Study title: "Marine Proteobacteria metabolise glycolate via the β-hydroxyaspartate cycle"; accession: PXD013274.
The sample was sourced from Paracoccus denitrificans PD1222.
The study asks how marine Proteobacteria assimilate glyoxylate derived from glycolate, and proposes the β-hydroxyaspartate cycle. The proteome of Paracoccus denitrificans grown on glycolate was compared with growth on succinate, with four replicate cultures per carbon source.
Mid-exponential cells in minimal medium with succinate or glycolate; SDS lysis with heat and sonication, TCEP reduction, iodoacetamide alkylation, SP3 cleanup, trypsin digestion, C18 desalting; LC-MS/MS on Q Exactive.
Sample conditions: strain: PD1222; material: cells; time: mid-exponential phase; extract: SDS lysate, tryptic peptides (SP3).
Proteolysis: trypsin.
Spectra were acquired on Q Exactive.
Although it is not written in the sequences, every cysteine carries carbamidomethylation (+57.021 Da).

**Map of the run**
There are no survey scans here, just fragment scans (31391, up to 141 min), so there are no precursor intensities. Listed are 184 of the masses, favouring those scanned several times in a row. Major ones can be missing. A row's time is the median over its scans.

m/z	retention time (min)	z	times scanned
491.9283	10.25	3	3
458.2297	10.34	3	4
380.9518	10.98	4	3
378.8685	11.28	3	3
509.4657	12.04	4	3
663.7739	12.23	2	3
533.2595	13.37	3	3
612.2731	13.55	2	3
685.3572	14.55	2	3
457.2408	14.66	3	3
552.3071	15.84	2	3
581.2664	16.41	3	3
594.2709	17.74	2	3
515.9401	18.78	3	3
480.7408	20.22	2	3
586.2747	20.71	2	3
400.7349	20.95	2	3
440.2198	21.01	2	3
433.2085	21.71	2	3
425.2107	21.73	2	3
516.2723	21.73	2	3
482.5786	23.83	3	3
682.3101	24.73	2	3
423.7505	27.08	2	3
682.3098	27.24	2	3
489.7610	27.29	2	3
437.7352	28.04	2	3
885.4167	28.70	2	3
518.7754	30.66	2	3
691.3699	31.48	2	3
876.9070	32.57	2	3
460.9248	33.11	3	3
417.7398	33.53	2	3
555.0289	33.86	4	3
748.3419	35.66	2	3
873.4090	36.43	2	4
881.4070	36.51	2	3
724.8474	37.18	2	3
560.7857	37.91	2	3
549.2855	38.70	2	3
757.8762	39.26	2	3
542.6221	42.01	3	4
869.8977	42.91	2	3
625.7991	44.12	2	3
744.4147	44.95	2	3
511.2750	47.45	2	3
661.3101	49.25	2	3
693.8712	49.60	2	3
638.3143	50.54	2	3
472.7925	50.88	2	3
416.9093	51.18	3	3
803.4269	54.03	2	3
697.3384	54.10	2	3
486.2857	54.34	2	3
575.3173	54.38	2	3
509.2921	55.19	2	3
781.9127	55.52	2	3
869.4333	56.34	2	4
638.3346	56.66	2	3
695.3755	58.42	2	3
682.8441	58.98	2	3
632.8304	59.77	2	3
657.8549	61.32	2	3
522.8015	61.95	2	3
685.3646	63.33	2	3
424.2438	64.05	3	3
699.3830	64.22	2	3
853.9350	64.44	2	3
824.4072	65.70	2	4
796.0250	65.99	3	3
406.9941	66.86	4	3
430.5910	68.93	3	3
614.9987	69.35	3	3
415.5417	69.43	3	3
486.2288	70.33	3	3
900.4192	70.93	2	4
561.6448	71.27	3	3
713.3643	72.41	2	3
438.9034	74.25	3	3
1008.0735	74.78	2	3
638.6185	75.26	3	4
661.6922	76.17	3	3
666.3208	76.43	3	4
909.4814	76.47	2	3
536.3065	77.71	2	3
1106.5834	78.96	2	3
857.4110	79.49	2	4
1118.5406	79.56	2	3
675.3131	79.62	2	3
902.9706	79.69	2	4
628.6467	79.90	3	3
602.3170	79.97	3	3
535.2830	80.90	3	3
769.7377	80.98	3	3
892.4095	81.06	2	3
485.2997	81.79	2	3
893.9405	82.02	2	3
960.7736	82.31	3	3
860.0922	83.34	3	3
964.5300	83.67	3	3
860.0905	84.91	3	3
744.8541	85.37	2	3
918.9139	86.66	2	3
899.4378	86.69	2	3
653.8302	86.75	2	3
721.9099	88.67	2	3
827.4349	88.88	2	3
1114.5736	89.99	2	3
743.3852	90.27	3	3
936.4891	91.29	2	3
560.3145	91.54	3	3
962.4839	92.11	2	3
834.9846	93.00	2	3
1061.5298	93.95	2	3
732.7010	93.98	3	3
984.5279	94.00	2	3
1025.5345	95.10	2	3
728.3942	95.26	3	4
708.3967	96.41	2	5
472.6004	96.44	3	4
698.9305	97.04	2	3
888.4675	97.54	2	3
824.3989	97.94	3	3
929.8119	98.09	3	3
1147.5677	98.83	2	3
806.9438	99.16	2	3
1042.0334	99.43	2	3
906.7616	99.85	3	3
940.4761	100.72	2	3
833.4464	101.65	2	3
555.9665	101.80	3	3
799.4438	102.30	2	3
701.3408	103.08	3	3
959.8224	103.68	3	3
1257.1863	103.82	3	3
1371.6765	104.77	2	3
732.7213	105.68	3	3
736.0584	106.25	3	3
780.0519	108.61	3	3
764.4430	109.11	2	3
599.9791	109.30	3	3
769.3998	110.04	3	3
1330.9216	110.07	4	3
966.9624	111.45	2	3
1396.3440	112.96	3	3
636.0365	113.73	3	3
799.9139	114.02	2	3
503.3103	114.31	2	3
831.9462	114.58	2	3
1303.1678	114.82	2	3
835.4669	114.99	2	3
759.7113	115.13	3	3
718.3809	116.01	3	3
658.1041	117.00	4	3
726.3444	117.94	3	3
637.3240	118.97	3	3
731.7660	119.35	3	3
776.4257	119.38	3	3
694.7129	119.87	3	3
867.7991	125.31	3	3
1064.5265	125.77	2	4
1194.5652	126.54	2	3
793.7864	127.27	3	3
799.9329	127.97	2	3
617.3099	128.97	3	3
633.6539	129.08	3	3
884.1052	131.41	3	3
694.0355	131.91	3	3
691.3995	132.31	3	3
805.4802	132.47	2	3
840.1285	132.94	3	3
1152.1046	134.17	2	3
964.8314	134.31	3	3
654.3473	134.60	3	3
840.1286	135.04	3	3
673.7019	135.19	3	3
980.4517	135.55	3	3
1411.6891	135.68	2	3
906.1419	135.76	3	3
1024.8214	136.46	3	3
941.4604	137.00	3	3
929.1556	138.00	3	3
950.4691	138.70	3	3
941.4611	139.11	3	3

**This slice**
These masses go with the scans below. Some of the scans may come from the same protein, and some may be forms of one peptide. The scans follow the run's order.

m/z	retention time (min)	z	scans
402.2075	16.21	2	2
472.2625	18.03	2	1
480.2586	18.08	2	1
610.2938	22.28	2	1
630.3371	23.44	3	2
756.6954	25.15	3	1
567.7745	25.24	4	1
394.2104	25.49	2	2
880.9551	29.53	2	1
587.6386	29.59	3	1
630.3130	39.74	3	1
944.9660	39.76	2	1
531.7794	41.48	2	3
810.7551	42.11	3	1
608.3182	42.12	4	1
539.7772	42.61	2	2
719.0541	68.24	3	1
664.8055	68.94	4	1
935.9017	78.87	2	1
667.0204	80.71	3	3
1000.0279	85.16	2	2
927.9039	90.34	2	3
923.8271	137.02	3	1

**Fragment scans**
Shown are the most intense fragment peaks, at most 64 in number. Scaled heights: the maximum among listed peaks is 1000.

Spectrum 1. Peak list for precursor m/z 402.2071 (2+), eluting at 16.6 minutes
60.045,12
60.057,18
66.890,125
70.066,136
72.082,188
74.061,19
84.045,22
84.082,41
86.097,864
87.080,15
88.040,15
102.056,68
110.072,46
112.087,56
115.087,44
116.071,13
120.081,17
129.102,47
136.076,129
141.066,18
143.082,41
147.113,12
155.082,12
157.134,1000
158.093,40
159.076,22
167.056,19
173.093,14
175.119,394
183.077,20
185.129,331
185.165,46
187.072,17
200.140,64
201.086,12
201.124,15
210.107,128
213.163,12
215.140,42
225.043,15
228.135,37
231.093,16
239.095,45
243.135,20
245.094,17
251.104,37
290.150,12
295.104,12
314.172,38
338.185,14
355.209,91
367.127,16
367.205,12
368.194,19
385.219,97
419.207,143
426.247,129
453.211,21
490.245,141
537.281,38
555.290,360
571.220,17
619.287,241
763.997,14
Labelled peaks: 175.119 (y1 +R), 419.207 (y3 +PM(+15.99)), 490.245 (y4 +A), 619.287 (y5 +E), 185.129 (b2 +AL), 314.172 (b3 +E), 158.093 (y1-NH3), 355.209 (y3-CH4SO), 426.247 (y4-CH4SO), 555.290 (y5-CH4SO), 157.134 (a2), 173.093 (EA-CO internal), 183.077 (EA-H2O internal), 201.086 (EA internal), 215.140 (LE-CO internal), 243.135 (LE internal), 245.094 (PM(+15.99) internal), 70.066 (imm. P), 84.045 (imm. E-H2O), 86.097 (imm. L/I), 102.056 (imm. E), 112.087 (imm. R-NH3)
Top candidate: ALEAPM(+15.99)R, probability 0.95

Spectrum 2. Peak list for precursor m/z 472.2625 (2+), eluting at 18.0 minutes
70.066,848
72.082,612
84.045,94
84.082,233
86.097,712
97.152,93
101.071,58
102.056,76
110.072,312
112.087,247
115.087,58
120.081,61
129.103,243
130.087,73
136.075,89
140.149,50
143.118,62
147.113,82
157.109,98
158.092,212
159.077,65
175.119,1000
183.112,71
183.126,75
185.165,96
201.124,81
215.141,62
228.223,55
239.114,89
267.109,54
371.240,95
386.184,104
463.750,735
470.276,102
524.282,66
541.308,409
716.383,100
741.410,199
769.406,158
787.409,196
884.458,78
Labelled peaks: 175.119 (y1 +R), 716.383 (y6), 787.409 (y7 +A), 470.276 (b4), 541.308 (b5 +A), 769.406 (b7 +PM), 157.109 (y1-H2O), 158.092 (y1-NH3), 386.184 (y3-NH3), 524.282 (b5-NH3), 741.410 (a7), 463.750 (p-NH3++), 70.066 (imm. P), 84.045 (imm. E-H2O), 86.097 (imm. L/I), 102.056 (imm. E), 112.087 (imm. R-NH3)
Top candidate: RALEAPMR, probability 0.99

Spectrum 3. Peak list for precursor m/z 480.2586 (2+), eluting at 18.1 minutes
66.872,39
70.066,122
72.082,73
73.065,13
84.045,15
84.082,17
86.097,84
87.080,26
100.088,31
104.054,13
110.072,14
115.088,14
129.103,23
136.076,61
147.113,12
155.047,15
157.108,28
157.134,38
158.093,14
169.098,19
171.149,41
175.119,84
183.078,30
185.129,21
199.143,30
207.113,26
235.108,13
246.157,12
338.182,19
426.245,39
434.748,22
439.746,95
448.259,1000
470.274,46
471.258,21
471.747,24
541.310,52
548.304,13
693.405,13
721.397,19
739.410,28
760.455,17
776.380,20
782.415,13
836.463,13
Compared with scan 2, the neutral mass is about 15.99 Da heavier. Recurring here: scan 2's b4, b5 and y1.
Labelled peaks: 175.119 (y1 +R), 470.274 (b4), 541.310 (b5 +A), 157.108 (y1-H2O), 158.093 (y1-NH3), 426.245 (y4-CH4SO), 739.410 (y7-CH4SO), 721.397 (b7-CH4SO), 448.259 (p-CH4SO++), 471.258 (p-H2O++), 471.747 (p-NH3++), 70.066 (imm. P), 84.045 (imm. E-H2O), 86.097 (imm. L/I), 104.054 (imm. M)
Top candidate: RALEAPM(+15.99)R, probability 0.90

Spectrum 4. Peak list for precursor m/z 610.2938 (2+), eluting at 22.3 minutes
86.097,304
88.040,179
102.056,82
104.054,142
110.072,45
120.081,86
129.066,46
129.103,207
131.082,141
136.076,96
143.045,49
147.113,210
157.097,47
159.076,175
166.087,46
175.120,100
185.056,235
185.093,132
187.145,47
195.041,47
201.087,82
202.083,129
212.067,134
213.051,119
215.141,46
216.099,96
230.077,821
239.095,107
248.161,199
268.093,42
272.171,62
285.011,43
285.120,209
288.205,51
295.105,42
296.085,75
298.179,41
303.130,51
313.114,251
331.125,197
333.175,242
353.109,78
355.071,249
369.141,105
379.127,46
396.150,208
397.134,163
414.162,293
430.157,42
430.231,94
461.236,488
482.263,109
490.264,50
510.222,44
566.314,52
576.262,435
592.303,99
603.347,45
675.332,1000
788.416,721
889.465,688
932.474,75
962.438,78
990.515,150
Labelled peaks: 147.113 (y1 +K), 333.175 (y3 +GE), 461.236 (y5 +GA), 576.262 (y6 +D), 675.332 (y7 +V), 788.416 (y8 +I), 889.465 (y9 +T), 990.515 (y10 +T), 230.077 (b2 +DN), 331.125 (b3 +T), 129.103 (y1-H2O), 212.067 (b2-H2O), 213.051 (b2-NH3), 313.114 (b3-H2O), 414.162 (b4-H2O), 88.040 (a1), 202.083 (a2), 303.130 (a3), 129.066 (GA internal), 187.145 (TI-CO internal), 215.141 (TI internal), 216.099 (NT internal), 430.231 (NTTI internal), 86.097 (imm. L/I), 102.056 (imm. E)
Top candidate: DNTTIVDGAGEK, probability 0.99

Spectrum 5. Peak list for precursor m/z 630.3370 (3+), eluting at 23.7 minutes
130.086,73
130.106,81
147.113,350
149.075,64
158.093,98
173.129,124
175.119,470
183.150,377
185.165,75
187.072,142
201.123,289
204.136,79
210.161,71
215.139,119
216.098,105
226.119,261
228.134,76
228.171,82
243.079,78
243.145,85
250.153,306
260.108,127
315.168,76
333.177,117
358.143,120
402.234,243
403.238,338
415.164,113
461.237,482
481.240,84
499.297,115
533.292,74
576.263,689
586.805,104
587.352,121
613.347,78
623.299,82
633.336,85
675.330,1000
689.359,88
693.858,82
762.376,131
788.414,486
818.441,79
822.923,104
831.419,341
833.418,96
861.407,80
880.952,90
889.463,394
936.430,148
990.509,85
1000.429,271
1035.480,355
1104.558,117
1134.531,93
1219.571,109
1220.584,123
Compared with scan 4, the neutral mass is about 669.42 Da heavier. Shared peaks include scan 4's y1, y3, y5, y6, y7, y8, y9 and y10.
Labelled peaks: 147.113 (y1 +K), 333.177 (y3 +GE), 461.237 (y5 +GA), 576.263 (y6 +D), 675.330 (y7 +V), 788.414 (y8 +I), 889.463 (y9 +T), 990.509 (y10 +T), 1104.558 (y11 +N), 1219.571 (y12 +D), 831.419 (y16++), 880.952 (y17++ +V), 228.171 (b2 +KV), 130.086 (y1-NH3), 315.168 (y3-H2O), 210.161 (b2-H2O), 173.129 (SI-CO internal), 187.072 (GE internal), 201.123 (SI internal), 215.139 (TI internal), 216.098 (NT internal), 228.134 (IN internal), 243.145 (NK internal), 1220.584 (y12 13C)
Top candidate: KVSINKDNTTIVDGAGEK, probability 0.99

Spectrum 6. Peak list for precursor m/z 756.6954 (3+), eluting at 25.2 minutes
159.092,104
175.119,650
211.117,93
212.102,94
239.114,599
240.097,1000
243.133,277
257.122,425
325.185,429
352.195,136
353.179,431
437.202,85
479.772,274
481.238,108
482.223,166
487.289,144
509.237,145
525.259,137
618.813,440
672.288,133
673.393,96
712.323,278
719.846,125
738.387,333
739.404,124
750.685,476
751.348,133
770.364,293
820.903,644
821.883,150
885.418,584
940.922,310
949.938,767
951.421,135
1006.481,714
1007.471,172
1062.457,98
Labelled peaks: 175.119 (y1 +R), 673.393 (y5), 479.772 (y7++ +RE), 618.813 (y9++ +YD), 719.846 (y11++ +SD), 770.364 (y12++ +T), 820.903 (y13++ +T), 885.418 (y14++ +E), 949.938 (y15++ +E), 1006.481 (y16++ +I), 257.122 (b2 +QQ), 940.922 (y15-H2O++), 239.114 (b2-H2O), 240.097 (b2-NH3), 352.195 (b3-H2O), 353.179 (b3-NH3), 481.238 (b4-H2O), 482.223 (b4-NH3), 712.323 (b6-NH3), 750.685 (p-H2O+++), 243.133 (IE internal)
Top candidate: QQIEETTSDYDREKLQER, probability 0.99

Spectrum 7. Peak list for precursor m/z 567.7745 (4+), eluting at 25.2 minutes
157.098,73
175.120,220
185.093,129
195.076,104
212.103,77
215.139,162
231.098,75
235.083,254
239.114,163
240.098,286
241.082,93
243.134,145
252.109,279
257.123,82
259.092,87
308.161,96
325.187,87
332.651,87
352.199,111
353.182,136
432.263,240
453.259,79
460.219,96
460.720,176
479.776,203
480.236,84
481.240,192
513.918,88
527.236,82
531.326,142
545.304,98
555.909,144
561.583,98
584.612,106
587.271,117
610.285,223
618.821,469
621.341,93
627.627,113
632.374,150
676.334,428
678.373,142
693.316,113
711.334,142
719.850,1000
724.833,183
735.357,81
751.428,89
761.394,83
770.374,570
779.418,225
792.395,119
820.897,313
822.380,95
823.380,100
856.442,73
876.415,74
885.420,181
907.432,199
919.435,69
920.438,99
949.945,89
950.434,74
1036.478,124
Same neutral mass as scan 6, at another charge and at about the same time. Recurring here: that scan's y1, y7++, y9++, y11++, y12++, y13++, y14++ and y15++.
Labelled peaks: 175.120 (y1 +R), 545.304 (y4 +LQE), 479.776 (y7++ +REK), 618.821 (y9++ +YD), 676.334 (y10++ +D), 719.850 (y11++ +S), 480.236 (y11+++), 770.374 (y12++ +T), 513.918 (y12+++), 820.897 (y13++ +T), 885.420 (y14++ +E), 949.945 (y15++ +E), 257.123 (b2 +QQ), 876.415 (y14-H2O++), 239.114 (b2-H2O), 240.098 (b2-NH3), 352.199 (b3-H2O), 353.182 (b3-NH3), 481.240 (b4-H2O), 610.285 (b5-H2O), 711.334 (b6-H2O), 215.139 (IE-CO internal), 231.098 (ET internal), 241.082 (EE-H2O internal), 243.134 (IE internal), 259.092 (EE internal)
Top candidate: QQIEETTSDYDREKLQER, probability 0.99
Looks chimeric with: NHGAFHEDCTVSIGR/3 at m/z 567.26, with 252.109 (b2), 527.236 (b5), 531.326 (y5), 632.374 (y6), 907.432 (y8), 1036.478 (y9)

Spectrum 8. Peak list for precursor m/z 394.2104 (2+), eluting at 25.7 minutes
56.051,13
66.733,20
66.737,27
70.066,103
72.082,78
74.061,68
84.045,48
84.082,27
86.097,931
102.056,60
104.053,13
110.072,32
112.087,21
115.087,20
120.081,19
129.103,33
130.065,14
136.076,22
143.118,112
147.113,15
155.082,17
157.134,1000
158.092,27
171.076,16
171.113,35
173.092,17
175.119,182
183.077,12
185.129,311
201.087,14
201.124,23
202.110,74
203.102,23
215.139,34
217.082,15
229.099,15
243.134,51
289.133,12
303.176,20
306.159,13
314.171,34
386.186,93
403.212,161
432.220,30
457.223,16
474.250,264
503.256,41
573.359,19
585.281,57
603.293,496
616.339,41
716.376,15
Relative to scan 1, this peptide measures about 15.99 Da lighter. The peaks in common include scan 1's b2, b3 and y1. Shifted by that mass: scan 1's y3 to 403.212, y4 to 474.250, y5 to 603.293.
Labelled peaks: 175.119 (y1 +R), 306.159 (y2 +M), 403.212 (y3 +P), 474.250 (y4 +A), 603.293 (y5 +E), 716.376 (y6 +L), 185.129 (b2 +AL), 314.171 (b3 +E), 158.092 (y1-NH3), 289.133 (y2-NH3), 386.186 (y3-NH3), 457.223 (y4-NH3), 585.281 (y5-H2O), 157.134 (a2), 173.092 (EA-CO internal), 183.077 (EA-H2O internal), 201.087 (EA internal), 215.139 (LE-CO internal), 229.099 (PM internal), 243.134 (LE internal), 70.066 (imm. P), 84.045 (imm. E-H2O), 86.097 (imm. L/I), 102.056 (imm. E), 104.053 (imm. M), 112.087 (imm. R-NH3)
Top candidate: ALEAPMR, probability 0.99

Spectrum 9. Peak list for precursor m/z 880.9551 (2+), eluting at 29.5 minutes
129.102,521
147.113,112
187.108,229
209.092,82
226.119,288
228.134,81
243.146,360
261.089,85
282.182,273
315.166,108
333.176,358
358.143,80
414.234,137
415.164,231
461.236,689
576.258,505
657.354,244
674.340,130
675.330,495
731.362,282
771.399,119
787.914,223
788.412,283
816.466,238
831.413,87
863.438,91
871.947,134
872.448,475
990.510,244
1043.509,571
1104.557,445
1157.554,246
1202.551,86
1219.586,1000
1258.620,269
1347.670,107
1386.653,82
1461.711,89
Against scan 5, this peptide measures about 128.09 Da lighter. Recurring here: scan 5's y5, y6, y7, y8, y10, y11, y12 and y16++.
Labelled peaks: 147.113 (y1 +K), 333.176 (y3 +GE), 461.236 (y5 +GA), 576.258 (y6 +D), 675.330 (y7 +V), 788.412 (y8 +I), 990.510 (y10 +TT), 1104.557 (y11 +N), 1219.586 (y12 +D), 1347.670 (y13 +K), 674.340 (y13++), 1461.711 (y14 +N), 731.362 (y14++), 787.914 (y15++ +I), 831.413 (y16++ +S), 187.108 (b2 +VS), 414.234 (b4 +IN), 657.354 (b6 +KD), 771.399 (b7 +N), 872.448 (b8 +T), 129.102 (y1-H2O), 315.166 (y3-H2O), 1202.551 (y12-NH3), 282.182 (b3-H2O), 871.947 (p-H2O++), 228.134 (IN internal), 243.146 (NK internal)
Top candidate: VSINKDNTTIVDGAGEK, probability 0.99

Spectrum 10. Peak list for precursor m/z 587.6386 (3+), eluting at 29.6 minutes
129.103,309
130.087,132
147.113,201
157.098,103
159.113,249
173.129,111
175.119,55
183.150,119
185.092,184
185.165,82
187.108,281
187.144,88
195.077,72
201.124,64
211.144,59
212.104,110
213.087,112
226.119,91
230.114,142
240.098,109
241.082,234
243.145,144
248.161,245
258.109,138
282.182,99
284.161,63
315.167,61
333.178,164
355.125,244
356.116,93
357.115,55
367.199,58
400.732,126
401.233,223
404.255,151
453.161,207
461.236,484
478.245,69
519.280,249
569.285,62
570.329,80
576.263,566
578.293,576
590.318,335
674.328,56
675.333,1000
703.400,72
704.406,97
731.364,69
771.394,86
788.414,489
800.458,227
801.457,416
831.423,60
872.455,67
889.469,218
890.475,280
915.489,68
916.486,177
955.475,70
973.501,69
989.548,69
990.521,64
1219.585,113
The same neutral mass as scan 9, in a different charge state and at about the same time. Shared peaks include that scan's y5, y6, y7, y8, y10, y12, y14++ and y16++.
Labelled peaks: 147.113 (y1 +K), 333.178 (y3 +GE), 461.236 (y5 +GA), 576.263 (y6 +D), 675.333 (y7 +V), 788.414 (y8 +I), 889.469 (y9 +T), 990.521 (y10 +T), 1219.585 (y12 +DN), 731.364 (y14++ +NK), 831.423 (y16++ +SI), 187.108 (b2 +VS), 771.394 (b7), 872.455 (b8 +T), 973.501 (b9 +T), 129.103 (y1-H2O), 130.087 (y1-NH3), 315.167 (y3-H2O), 282.182 (b3-H2O), 955.475 (b9-H2O), 478.245 (b9-H2O++), 159.113 (a2), 173.129 (SI-CO internal), 201.124 (SI internal), 240.098 (AGE-H2O internal), 243.145 (NK internal), 258.109 (AGE internal)
Top candidate: VSINKDNTTIVDGAGEK, probability 0.99

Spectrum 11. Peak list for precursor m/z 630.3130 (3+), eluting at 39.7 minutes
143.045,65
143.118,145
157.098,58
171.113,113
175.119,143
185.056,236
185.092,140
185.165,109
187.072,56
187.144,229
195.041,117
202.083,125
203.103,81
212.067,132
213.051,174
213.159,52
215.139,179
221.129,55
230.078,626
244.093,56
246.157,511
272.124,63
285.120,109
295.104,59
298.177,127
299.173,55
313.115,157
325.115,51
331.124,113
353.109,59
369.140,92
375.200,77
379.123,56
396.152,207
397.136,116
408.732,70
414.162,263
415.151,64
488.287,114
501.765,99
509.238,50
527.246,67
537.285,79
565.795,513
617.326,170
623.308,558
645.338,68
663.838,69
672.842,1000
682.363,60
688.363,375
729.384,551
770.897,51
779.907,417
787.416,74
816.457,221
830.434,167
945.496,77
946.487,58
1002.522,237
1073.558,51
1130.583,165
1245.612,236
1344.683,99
Relative to scan 4, this peptide measures about 669.34 Da heavier. The peaks in common include scan 4's b2 and b3. Moved by the same mass: scan 4's y1 to 816.457 (y7 here), y3 to 1002.522 (y9 here), y5 to 1130.583 (y11 here), y6 to 1245.612 (y12 here), y7 to 1344.683 (y13 here).
Labelled peaks: 175.119 (y1 +R), 246.157 (y2 +A), 375.200 (y3 +E), 488.287 (y4 +I), 617.326 (y5 +E), 688.363 (y6 +A), 816.457 (y7 +K), 408.732 (y7++), 945.496 (y8 +E), 1002.522 (y9 +G), 501.765 (y9++), 1073.558 (y10 +A), 537.285 (y10++), 1130.583 (y11 +G), 565.795 (y11++), 1245.612 (y12 +D), 623.308 (y12++), 1344.683 (y13 +V), 672.842 (y13++), 729.384 (y14++ +I), 779.907 (y15++ +T), 830.434 (y16++ +T), 230.078 (b2 +DN), 331.124 (b3 +T), 663.838 (y13-H2O++), 770.897 (y15-H2O++), 212.067 (b2-H2O), 213.051 (b2-NH3), 313.115 (b3-H2O), 414.162 (b4-H2O), 527.246 (b5-H2O), 202.083 (a2), 185.092 (TT-H2O internal), 185.165 (IV-CO internal), 187.072 (GE internal), 187.144 (TI-CO internal), 203.103 (TT internal), 213.159 (IV internal), 215.139 (TI internal), 244.093 (DGA internal), 272.124 (VDG internal)
Top candidate: DNTTIVDGAGEKAEIEAR, probability 0.99

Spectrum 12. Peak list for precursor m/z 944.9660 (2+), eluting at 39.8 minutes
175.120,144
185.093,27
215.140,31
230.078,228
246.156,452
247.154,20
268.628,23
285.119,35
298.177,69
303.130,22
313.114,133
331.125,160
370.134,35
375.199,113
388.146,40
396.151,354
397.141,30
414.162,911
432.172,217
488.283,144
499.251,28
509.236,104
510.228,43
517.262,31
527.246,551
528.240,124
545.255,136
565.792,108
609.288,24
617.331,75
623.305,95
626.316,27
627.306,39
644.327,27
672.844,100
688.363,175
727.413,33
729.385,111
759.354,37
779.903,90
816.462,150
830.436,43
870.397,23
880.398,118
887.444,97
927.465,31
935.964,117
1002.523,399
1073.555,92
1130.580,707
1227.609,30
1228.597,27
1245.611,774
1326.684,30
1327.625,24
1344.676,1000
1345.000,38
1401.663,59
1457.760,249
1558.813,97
Same neutral mass as scan 11, in a different charge state and at about the same time. Recurring here: that scan's y11++, y12, y12++, y13, y13++, y14++, y15++ and y16++.
Labelled peaks: 175.120 (y1 +R), 246.156 (y2 +A), 375.199 (y3 +E), 488.283 (y4 +I), 617.331 (y5 +E), 688.363 (y6 +A), 816.462 (y7 +K), 1002.523 (y9 +GE), 1073.555 (y10 +A), 1130.580 (y11 +G), 565.792 (y11++), 1245.611 (y12 +D), 623.305 (y12++), 1344.676 (y13 +V), 672.844 (y13++), 1457.760 (y14 +I), 729.385 (y14++), 1558.813 (y15 +T), 779.903 (y15++), 830.436 (y16++ +T), 887.444 (y17++ +N), 230.078 (b2 +DN), 331.125 (b3 +T), 432.172 (b4 +T), 545.255 (b5 +I), 644.327 (b6 +V), 759.354 (b7 +D), 1401.663 (b14), 1227.609 (y12-H2O), 1228.597 (y12-NH3), 1326.684 (y13-H2O), 313.114 (b3-H2O), 414.162 (b4-H2O), 527.246 (b5-H2O), 528.240 (b5-NH3), 626.316 (b6-H2O), 627.306 (b6-NH3), 870.397 (b9-NH3), 303.130 (a3), 517.262 (a5), 935.964 (p-H2O++), 215.140 (TI internal)
Top candidate: DNTTIVDGAGEKAEIEAR, probability 0.99

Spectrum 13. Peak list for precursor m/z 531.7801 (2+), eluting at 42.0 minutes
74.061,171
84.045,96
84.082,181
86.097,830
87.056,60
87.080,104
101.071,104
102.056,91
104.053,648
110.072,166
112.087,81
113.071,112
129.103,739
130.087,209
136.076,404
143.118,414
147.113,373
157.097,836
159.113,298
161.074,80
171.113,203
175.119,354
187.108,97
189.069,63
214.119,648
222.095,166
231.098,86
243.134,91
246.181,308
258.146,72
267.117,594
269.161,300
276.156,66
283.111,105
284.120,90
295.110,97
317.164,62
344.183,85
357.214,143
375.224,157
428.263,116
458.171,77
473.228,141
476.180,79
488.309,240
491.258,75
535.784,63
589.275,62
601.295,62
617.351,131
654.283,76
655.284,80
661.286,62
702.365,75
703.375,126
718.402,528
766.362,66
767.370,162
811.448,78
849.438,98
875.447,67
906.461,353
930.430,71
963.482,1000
Labelled peaks: 147.113 (y1 +K), 246.181 (y2 +V), 375.224 (y3 +E), 488.309 (y4 +I), 617.351 (y5 +E), 718.402 (y6 +T), 849.438 (y7 +M), 906.461 (y8 +G), 963.482 (y9 +G), 157.097 (b2 +VG), 214.119 (b3 +G), 130.087 (y1-NH3), 357.214 (y3-H2O), 129.103 (a2), 161.074 (GM-CO internal), 189.069 (GM internal), 231.098 (TE internal), 243.134 (EI internal), 344.183 (TEI internal), 473.228 (TEIE internal), 74.061 (imm. T), 84.045 (imm. E-H2O), 84.082 (imm. K-NH3), 86.097 (imm. L/I), 102.056 (imm. E), 104.053 (imm. M)
Top candidate: VGGMTEIEVK, probability 0.99

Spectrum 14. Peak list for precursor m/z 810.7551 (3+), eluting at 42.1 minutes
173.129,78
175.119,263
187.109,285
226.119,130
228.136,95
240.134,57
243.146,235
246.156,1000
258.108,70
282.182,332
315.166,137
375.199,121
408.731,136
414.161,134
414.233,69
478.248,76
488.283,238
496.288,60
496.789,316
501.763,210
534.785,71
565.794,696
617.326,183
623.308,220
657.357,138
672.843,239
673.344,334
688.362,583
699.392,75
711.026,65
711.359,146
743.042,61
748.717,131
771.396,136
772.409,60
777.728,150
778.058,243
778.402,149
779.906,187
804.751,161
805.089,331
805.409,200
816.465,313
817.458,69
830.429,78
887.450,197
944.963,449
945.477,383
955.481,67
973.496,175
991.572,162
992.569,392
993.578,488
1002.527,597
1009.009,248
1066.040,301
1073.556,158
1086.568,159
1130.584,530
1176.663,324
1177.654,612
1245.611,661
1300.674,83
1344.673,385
Relative to scan 12, the neutral mass is about 541.33 Da heavier. Recurring here: scan 12's y11++, y12, y12++, y13, y13++, y15++, y16++ and y17++. Shifted by that mass: that scan's b2 to 771.396 (b7 here), b4 to 973.496 (b9 here), b5 to 1086.568 (b10 here), b7 to 1300.674 (b12 here).
Labelled peaks: 175.119 (y1 +R), 246.156 (y2 +A), 375.199 (y3 +E), 488.283 (y4 +I), 617.326 (y5 +E), 688.362 (y6 +A), 816.465 (y7 +K), 408.731 (y7++), 1002.527 (y9 +GE), 501.763 (y9++), 1073.556 (y10 +A), 1130.584 (y11 +G), 565.794 (y11++), 1245.611 (y12 +D), 623.308 (y12++), 1344.673 (y13 +V), 672.843 (y13++), 779.906 (y15++ +TI), 830.429 (y16++ +T), 887.450 (y17++ +N), 944.963 (y18++ +D), 1009.009 (y19++ +K), 1066.040 (y20++ +N), 711.026 (y20+++), 748.717 (y21+++ +I), 777.728 (y22+++ +S), 187.109 (b2 +VS), 414.233 (b4 +IN), 657.357 (b6 +KD), 771.396 (b7 +N), 973.496 (b9 +TT), 1086.568 (b10 +I), 1300.674 (b12 +VD), 282.182 (b3-H2O), 955.481 (b9-H2O), 478.248 (b9-H2O++), 534.785 (b10-H2O++), 804.751 (p-H2O+++), 805.089 (p-NH3+++), 228.136 (IN internal), 243.146 (NK internal), 258.108 (AGE internal), 315.166 (SIN internal), 673.344 (y13++ 13C), 711.359 (y20+++ 13C), 778.058 (y22+++ 13C)
Top candidate: VSINKDNTTIVDGAGEKAEIEAR, probability 0.99

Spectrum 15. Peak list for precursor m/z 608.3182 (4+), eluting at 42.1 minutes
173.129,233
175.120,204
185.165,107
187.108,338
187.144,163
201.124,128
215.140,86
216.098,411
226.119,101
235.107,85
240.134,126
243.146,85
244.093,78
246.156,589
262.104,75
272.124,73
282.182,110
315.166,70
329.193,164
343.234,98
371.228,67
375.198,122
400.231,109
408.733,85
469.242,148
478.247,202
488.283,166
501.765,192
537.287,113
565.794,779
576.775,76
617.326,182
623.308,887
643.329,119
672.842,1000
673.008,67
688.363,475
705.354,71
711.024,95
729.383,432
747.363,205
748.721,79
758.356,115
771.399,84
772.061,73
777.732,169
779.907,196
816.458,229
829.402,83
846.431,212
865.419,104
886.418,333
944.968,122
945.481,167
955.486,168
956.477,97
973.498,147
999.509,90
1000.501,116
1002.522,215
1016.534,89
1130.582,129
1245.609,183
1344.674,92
Same neutral mass as scan 14, in a different charge state and at about the same time. The peaks in common include that scan's y12++, y13, y13++, y15++, y18++, y20+++, y21+++ and y22+++.
Labelled peaks: 175.120 (y1 +R), 246.156 (y2 +A), 375.198 (y3 +E), 488.283 (y4 +I), 617.326 (y5 +E), 688.363 (y6 +A), 816.458 (y7 +K), 408.733 (y7++), 1002.522 (y9 +GE), 501.765 (y9++), 537.287 (y10++ +A), 1130.582 (y11 +G), 565.794 (y11++), 1245.609 (y12 +D), 623.308 (y12++), 1344.674 (y13 +V), 672.842 (y13++), 729.383 (y14++ +I), 779.907 (y15++ +T), 944.968 (y18++ +DNT), 673.008 (y19+++ +K), 711.024 (y20+++ +N), 748.721 (y21+++ +I), 777.732 (y22+++ +S), 187.108 (b2 +VS), 771.399 (b7), 973.498 (b9 +TT), 1000.501 (y19-NH3++), 282.182 (b3-H2O), 955.486 (b9-H2O), 956.477 (b9-NH3), 478.247 (b9-H2O++), 187.144 (TI-CO internal), 215.140 (TI internal), 216.098 (NT internal), 243.146 (NK internal), 244.093 (DGA internal), 272.124 (VDG internal), 315.166 (SIN internal)
Top candidate: VSINKDNTTIVDGAGEKAEIEAR, probability 0.99
Looks chimeric with: VTGIVSVDAAER/2 at m/z 608.83, with 201.124 (b2), 371.228 (b4), 747.363 (y7), 846.431 (y8), 1016.534 (y10)

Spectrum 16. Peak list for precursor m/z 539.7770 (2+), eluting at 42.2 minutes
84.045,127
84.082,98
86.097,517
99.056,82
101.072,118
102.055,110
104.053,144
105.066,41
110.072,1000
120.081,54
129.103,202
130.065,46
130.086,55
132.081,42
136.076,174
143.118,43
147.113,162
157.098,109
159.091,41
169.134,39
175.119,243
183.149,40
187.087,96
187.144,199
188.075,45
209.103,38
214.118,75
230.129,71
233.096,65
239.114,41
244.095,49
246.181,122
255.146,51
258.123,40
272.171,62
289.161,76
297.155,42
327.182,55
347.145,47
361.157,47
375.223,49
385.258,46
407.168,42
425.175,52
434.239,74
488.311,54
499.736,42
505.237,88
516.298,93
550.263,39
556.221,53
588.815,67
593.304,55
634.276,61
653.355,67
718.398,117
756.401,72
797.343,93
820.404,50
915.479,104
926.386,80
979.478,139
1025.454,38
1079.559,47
Compared with scan 13, the neutral mass is about 15.99 Da heavier. The peaks in common include that scan's b2, b3, y1, y2, y3, y4 and y6. Shifted by that mass: scan 13's y9 to 979.478.
Labelled peaks: 147.113 (y1 +K), 246.181 (y2 +V), 375.223 (y3 +E), 488.311 (y4 +I), 718.398 (y6 +TE), 979.478 (y9 +GGM(+15.99)), 157.098 (b2 +VG), 214.118 (b3 +G), 361.157 (b4 +M(+15.99)), 130.086 (y1-NH3), 915.479 (y9-CH4SO), 297.155 (b4-CH4SO), 129.103 (a2), 84.045 (imm. E-H2O), 84.082 (imm. K-NH3), 86.097 (imm. L/I), 102.055 (imm. E), 104.053 (imm. M)
Top candidate: VGGM(+15.99)TEIEVK, probability 0.99
Looks chimeric with: HTADMHADTPPESIHMLPR/4 at m/z 539.76, with 175.119 (y1), 239.114 (b2), 272.171 (y2), 385.258 (y3), 425.175 (b4), 516.298 (y4), 556.221 (b5), 653.355 (y5)

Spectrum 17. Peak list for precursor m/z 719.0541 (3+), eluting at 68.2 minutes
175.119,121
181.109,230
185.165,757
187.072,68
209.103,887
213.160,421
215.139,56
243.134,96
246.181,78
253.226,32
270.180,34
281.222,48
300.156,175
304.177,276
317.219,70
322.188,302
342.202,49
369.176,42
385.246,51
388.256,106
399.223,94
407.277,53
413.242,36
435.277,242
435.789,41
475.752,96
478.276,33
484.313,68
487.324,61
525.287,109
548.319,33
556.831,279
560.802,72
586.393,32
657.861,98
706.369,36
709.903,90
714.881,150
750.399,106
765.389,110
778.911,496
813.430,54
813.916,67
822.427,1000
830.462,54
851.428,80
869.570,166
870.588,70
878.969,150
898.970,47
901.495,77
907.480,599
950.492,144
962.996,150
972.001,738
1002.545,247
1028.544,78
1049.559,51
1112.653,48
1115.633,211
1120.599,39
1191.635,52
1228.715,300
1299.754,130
Labelled peaks: 175.119 (y1 +R), 869.570 (y8), 1112.653 (y10 +QD), 556.831 (y10++), 657.861 (y12++ +SD), 714.881 (y13++ +N), 750.399 (y14++ +A), 778.911 (y15++ +G), 822.427 (y16++ +S), 878.969 (y17++ +L), 907.480 (y18++ +G), 972.001 (y19++ +E), 1028.544 (y20++ +L), 213.160 (b2 +VL), 342.202 (b3 +E), 399.223 (b4 +G), 548.319 (y10-NH3++), 706.369 (y13-NH3++), 813.916 (y16-NH3++), 898.970 (y18-NH3++), 962.996 (y19-H2O++), 185.165 (a2), 187.072 (EG internal), 215.139 (LE-CO internal), 243.134 (LE internal), 300.156 (LEG internal), 413.242 (LEGL internal)
Top candidate: VLEGLSGANSDQDAGIAIIRR, probability 0.99
Looks chimeric with: HALITADEVVAAVK/2 at m/z 718.91, with 209.103 (b2), 246.181 (y2), 317.219 (y3), 322.188 (b3), 388.256 (y4), 487.324 (y5), 586.393 (y6), 830.462 (y8), 851.428 (b8), 901.495 (y9), 950.492 (b9), 1002.545 (y10), 1049.559 (b10), 1115.633 (y11), 1120.599 (b11), 1191.635 (b12), 1228.715 (y12), 1299.754 (y13)

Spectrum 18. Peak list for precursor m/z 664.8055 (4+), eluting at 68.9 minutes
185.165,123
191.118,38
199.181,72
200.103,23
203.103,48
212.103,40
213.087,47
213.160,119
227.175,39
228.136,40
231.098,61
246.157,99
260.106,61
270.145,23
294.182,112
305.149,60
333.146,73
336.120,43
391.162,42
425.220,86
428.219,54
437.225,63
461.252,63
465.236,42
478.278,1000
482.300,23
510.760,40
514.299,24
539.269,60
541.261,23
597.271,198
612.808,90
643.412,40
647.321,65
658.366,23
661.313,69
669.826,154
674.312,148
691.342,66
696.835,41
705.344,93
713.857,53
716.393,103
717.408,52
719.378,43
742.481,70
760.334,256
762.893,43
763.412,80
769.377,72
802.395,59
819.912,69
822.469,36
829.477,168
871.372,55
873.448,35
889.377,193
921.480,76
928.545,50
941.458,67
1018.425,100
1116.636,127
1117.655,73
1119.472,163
Labelled peaks: 294.182 (y2 +FK), 425.220 (y3 +M), 597.271 (y5 +GD), 760.334 (y6 +Y), 889.377 (y7 +E), 1018.425 (y8 +E), 1119.472 (y9 +T), 674.312 (b6), 873.448 (b8 +KA), 437.225 (b8++), 510.760 (b9++ +F), 539.269 (b10++ +G), 612.808 (b11++ +F), 669.826 (b12++ +N), 705.344 (b13++ +A), 769.377 (b14++ +Q), 871.372 (y7-H2O), 428.219 (b8-H2O++), 661.313 (b12-NH3++), 696.835 (b13-NH3++), 336.120 (YGD internal)
Top candidate: VRESSDKAFGFNAQTEEYGDMFK, probability 0.99
Looks chimeric with: IVSTVLTTPELR/2 at m/z 664.89, with 213.160 (b2), 514.299 (y4), 716.393 (y6), 829.477 (y7), 928.545 (y8)

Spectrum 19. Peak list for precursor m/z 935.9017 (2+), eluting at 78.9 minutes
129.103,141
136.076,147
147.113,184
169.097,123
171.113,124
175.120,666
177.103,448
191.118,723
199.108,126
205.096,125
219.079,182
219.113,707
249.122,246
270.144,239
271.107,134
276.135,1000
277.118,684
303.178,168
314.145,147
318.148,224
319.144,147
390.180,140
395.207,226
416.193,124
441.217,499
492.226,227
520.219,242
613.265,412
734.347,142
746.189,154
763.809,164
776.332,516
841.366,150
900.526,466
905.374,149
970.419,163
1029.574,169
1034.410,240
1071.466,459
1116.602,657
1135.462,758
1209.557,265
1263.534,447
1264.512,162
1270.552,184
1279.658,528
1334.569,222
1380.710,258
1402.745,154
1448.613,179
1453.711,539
Labelled peaks: 147.113 (y1 +K), 441.217 (y3 +M(+15.99)F), 613.265 (y5 +GD), 776.332 (y6 +Y), 905.374 (y7 +E), 1034.410 (y8 +E), 1135.462 (y9 +T), 1263.534 (y10 +Q), 1334.569 (y11 +A), 1448.613 (y12 +N), 219.113 (b2 +AF), 276.135 (b3 +G), 129.103 (y1-H2O), 970.419 (y8-CH4SO), 1071.466 (y9-CH4SO), 520.219 (b5-NH3), 191.118 (a2), 177.103 (FG-CO internal), 205.096 (FG internal), 314.145 (NAQ internal), 390.180 (GFNA internal), 136.076 (imm. Y)
Top candidate: AFGFNAQTEEYGDM(+15.99)FK, probability 0.99
Looks chimeric with: FELTTYSESGQVLIQR/2 at m/z 935.98, with 175.120 (y1), 277.118 (b2), 303.178 (y2), 900.526 (y8), 1029.574 (y9), 1116.602 (y10), 1380.710 (y12)

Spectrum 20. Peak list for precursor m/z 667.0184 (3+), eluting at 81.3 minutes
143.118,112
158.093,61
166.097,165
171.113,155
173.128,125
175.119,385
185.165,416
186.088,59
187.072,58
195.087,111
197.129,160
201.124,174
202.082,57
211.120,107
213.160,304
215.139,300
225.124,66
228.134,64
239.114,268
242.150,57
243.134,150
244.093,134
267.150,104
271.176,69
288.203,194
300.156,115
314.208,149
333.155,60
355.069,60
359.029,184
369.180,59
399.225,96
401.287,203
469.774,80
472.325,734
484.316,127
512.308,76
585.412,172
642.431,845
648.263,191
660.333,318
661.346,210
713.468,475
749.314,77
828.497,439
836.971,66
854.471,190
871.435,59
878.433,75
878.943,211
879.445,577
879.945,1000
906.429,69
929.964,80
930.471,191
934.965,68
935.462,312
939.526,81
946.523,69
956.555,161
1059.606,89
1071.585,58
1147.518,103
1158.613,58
Against scan 17, this peptide measures about 156.11 Da lighter. Recurring here: that scan's b2, b4 and y1. Shifted by that mass: scan 17's y8 to 713.468 (y7 here), y10 to 956.555 (y9 here).
Labelled peaks: 175.119 (y1 +R), 288.203 (y2 +I), 401.287 (y3 +I), 472.325 (y4 +A), 585.412 (y5 +I), 642.431 (y6 +G), 713.468 (y7 +A), 828.497 (y8 +D), 956.555 (y9 +Q), 1071.585 (y10 +D), 1158.613 (y11 +S), 213.160 (b2 +VL), 399.225 (b4 +EG), 512.308 (b5 +L), 158.093 (y1-NH3), 271.176 (y2-NH3), 939.526 (y9-NH3), 469.774 (y9-H2O++), 185.165 (a2), 314.208 (a3), 484.316 (a5), 661.346 (p-NH3+++), 143.118 (GL-CO internal), 171.113 (GL internal), 173.128 (LS-CO internal), 186.088 (AN internal), 187.072 (EG internal), 201.124 (LS internal), 202.082 (NS internal), 215.139 (LE-CO internal), 225.124 (LE-H2O internal), 242.150 (AGI internal), 243.134 (LE internal), 244.093 (DQ internal), 300.156 (LEG internal)
Top candidate: VLEGLSGANSDQDAGIAIIR, probability 0.99

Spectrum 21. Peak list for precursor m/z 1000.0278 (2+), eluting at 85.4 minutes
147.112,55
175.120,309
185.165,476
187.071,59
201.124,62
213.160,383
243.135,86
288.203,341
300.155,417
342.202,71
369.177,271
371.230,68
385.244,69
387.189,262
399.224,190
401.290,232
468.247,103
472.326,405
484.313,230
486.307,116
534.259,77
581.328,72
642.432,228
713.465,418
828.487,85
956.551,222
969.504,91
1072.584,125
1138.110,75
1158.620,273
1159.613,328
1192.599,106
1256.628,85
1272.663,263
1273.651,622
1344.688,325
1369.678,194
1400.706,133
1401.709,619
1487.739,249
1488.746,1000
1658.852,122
Same neutral mass as scan 20, at another charge, but 4 min later. Shared peaks include scan 20's y2, y3, y4, y6, y7, y8, y9 and y11.
Labelled peaks: 175.120 (y1 +R), 288.203 (y2 +I), 401.290 (y3 +I), 472.326 (y4 +A), 642.432 (y6 +GI), 713.465 (y7 +A), 828.487 (y8 +D), 956.551 (y9 +Q), 1158.620 (y11 +SD), 1272.663 (y12 +N), 1400.706 (y14 +GA), 1487.739 (y15 +S), 213.160 (b2 +VL), 342.202 (b3 +E), 399.224 (b4 +G), 581.328 (b6-H2O), 185.165 (a2), 371.230 (a4), 187.071 (EG internal), 201.124 (LS internal), 243.135 (LE internal), 300.155 (LEG internal), 387.189 (EGLS internal), 1159.613 (y11 13C)
Top candidate: VLEGLSGANSDQDAGIAIIR, probability 0.99

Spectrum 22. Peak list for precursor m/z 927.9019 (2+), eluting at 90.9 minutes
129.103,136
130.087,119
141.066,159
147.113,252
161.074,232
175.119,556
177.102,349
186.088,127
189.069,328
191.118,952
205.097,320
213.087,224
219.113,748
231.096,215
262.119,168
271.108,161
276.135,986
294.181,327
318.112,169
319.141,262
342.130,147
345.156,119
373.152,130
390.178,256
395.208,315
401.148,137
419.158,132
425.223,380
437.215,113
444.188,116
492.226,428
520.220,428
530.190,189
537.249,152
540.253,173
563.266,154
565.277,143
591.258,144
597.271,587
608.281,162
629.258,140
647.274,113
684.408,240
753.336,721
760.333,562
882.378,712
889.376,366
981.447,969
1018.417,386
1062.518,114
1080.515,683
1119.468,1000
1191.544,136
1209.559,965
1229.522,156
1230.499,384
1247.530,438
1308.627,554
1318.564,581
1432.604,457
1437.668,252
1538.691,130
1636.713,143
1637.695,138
Against scan 19, this peptide measures about 16.00 Da lighter. The peaks in common include scan 19's b2, b3 and y1. Moved by the same mass: that scan's y3 to 425.223, y5 to 597.271, y6 to 760.333, y7 to 889.376, y8 to 1018.417.
Labelled peaks: 147.113 (y1 +K), 294.181 (y2 +F), 425.223 (y3 +M), 540.253 (y4 +D), 597.271 (y5 +G), 760.333 (y6 +Y), 889.376 (y7 +E), 1018.417 (y8 +E), 1119.468 (y9 +T), 1247.530 (y10 +Q), 1318.564 (y11 +A), 1432.604 (y12 +N), 1636.713 (y14 +GF), 219.113 (b2 +AF), 276.135 (b3 +G), 537.249 (b5 +FN), 608.281 (b6 +A), 129.103 (y1-H2O), 130.087 (y1-NH3), 1229.522 (y10-H2O), 1230.499 (y10-NH3), 520.220 (b5-NH3), 591.258 (b6-NH3), 191.118 (a2), 177.102 (FG-CO internal), 186.088 (NA internal), 205.097 (FG internal), 213.087 (TE-H2O internal), 231.096 (TE internal), 262.119 (FN internal), 319.141 (GFN internal), 390.178 (GFNA internal)
Top candidate: AFGFNAQTEEYGDMFK, probability 0.99

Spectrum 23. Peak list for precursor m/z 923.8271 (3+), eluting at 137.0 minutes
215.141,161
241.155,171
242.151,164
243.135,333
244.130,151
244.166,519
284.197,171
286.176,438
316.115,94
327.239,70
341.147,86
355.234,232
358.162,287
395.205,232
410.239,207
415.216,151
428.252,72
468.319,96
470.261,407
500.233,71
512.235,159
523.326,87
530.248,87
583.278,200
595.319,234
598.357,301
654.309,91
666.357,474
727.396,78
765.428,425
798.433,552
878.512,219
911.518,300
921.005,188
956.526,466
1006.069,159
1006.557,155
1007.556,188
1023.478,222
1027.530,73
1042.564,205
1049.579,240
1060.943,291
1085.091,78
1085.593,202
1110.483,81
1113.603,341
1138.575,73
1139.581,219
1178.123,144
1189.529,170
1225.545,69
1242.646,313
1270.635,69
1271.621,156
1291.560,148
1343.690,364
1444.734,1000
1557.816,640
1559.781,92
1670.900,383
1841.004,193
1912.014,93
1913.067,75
Labelled peaks: 244.166 (y2 +PK), 470.261 (y4 +PE), 598.357 (y5 +K), 727.396 (y6 +E), 798.433 (y7 +A), 911.518 (y8 +I), 1042.564 (y9 +M), 1113.603 (y10 +A), 1242.646 (y11 +E), 1343.690 (y12 +T), 1444.734 (y13 +T), 1557.816 (y14 +I), 1670.900 (y15 +L), 1841.004 (y17 +GL), 921.005 (y17++), 1912.014 (y18 +A), 956.526 (y18++), 1006.069 (y19++ +V), 1049.579 (y20++ +S), 1085.091 (y21++ +A), 1178.123 (y23++ +DA), 286.176 (b3 +TAL), 415.216 (b4 +E), 530.248 (b5 +D), 512.235 (b5-H2O), 583.278 (b6-H2O), 654.309 (b7-H2O), 215.141 (IT internal), 242.151 (AGL internal), 243.135 (LE internal), 284.197 (GLL internal), 316.115 (EDA internal), 355.234 (AGLL internal), 358.162 (LED internal)
Top candidate: TALEDAASVAGLLITTEAMIAEKPEPK, probability 0.99
Looks chimeric with: GLDYHLVDLTEDDAAMELVASLGYR/3 at m/z 922.79, with 395.205 (y3), 595.319 (y5), 666.357 (y6), 765.428 (y7), 878.512 (y8), 1007.556 (y9)

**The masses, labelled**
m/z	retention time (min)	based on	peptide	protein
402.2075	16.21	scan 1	ALEAPM(+15.99)R	groEL1
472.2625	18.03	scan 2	RALEAPMR	groEL1
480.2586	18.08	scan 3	RALEAPM(+15.99)R	groEL1
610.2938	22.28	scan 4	DNTTIVDGAGEK	groEL1
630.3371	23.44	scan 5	KVSINKDNTTIVDGAGEK	groEL1
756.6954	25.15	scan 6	QQIEETTSDYDREKLQER	groEL1
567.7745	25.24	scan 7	QQIEETTSDYDREKLQER	groEL1
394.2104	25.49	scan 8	ALEAPMR	groEL1
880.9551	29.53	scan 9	VSINKDNTTIVDGAGEK	groEL1
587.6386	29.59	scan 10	VSINKDNTTIVDGAGEK	groEL1
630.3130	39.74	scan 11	DNTTIVDGAGEKAEIEAR	groEL1
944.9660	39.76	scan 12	DNTTIVDGAGEKAEIEAR	groEL1
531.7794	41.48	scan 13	VGGMTEIEVK	groEL1
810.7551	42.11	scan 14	VSINKDNTTIVDGAGEKAEIEAR	groEL1
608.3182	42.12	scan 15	VSINKDNTTIVDGAGEKAEIEAR	groEL1
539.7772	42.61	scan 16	VGGM(+15.99)TEIEVK	groEL1
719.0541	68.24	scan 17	VLEGLSGANSDQDAGIAIIRR	groEL1
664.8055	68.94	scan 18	VRESSDKAFGFNAQTEEYGDMFK	groEL1
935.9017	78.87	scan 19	AFGFNAQTEEYGDM(+15.99)FK	groEL1
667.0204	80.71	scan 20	VLEGLSGANSDQDAGIAIIR	groEL1
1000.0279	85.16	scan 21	VLEGLSGANSDQDAGIAIIR	groEL1
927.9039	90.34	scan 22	AFGFNAQTEEYGDMFK	groEL1
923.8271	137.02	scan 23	TALEDAASVAGLLITTEAMIAEKPEPK	groEL1

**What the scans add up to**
- Scans 1, 2, 3, 4, 5, 6, 7, 8, 9, 10, 11, 12, 13, 14, 15, 16, 17, 18, 19, 20, 21, 22 and 23: 14 peptides of Chaperonin GroEL (groEL1, A1B877). These scans cover residues 322-345, 351-368, 381-390, 425-452, 469-491 and 503-529 of its 545 residues.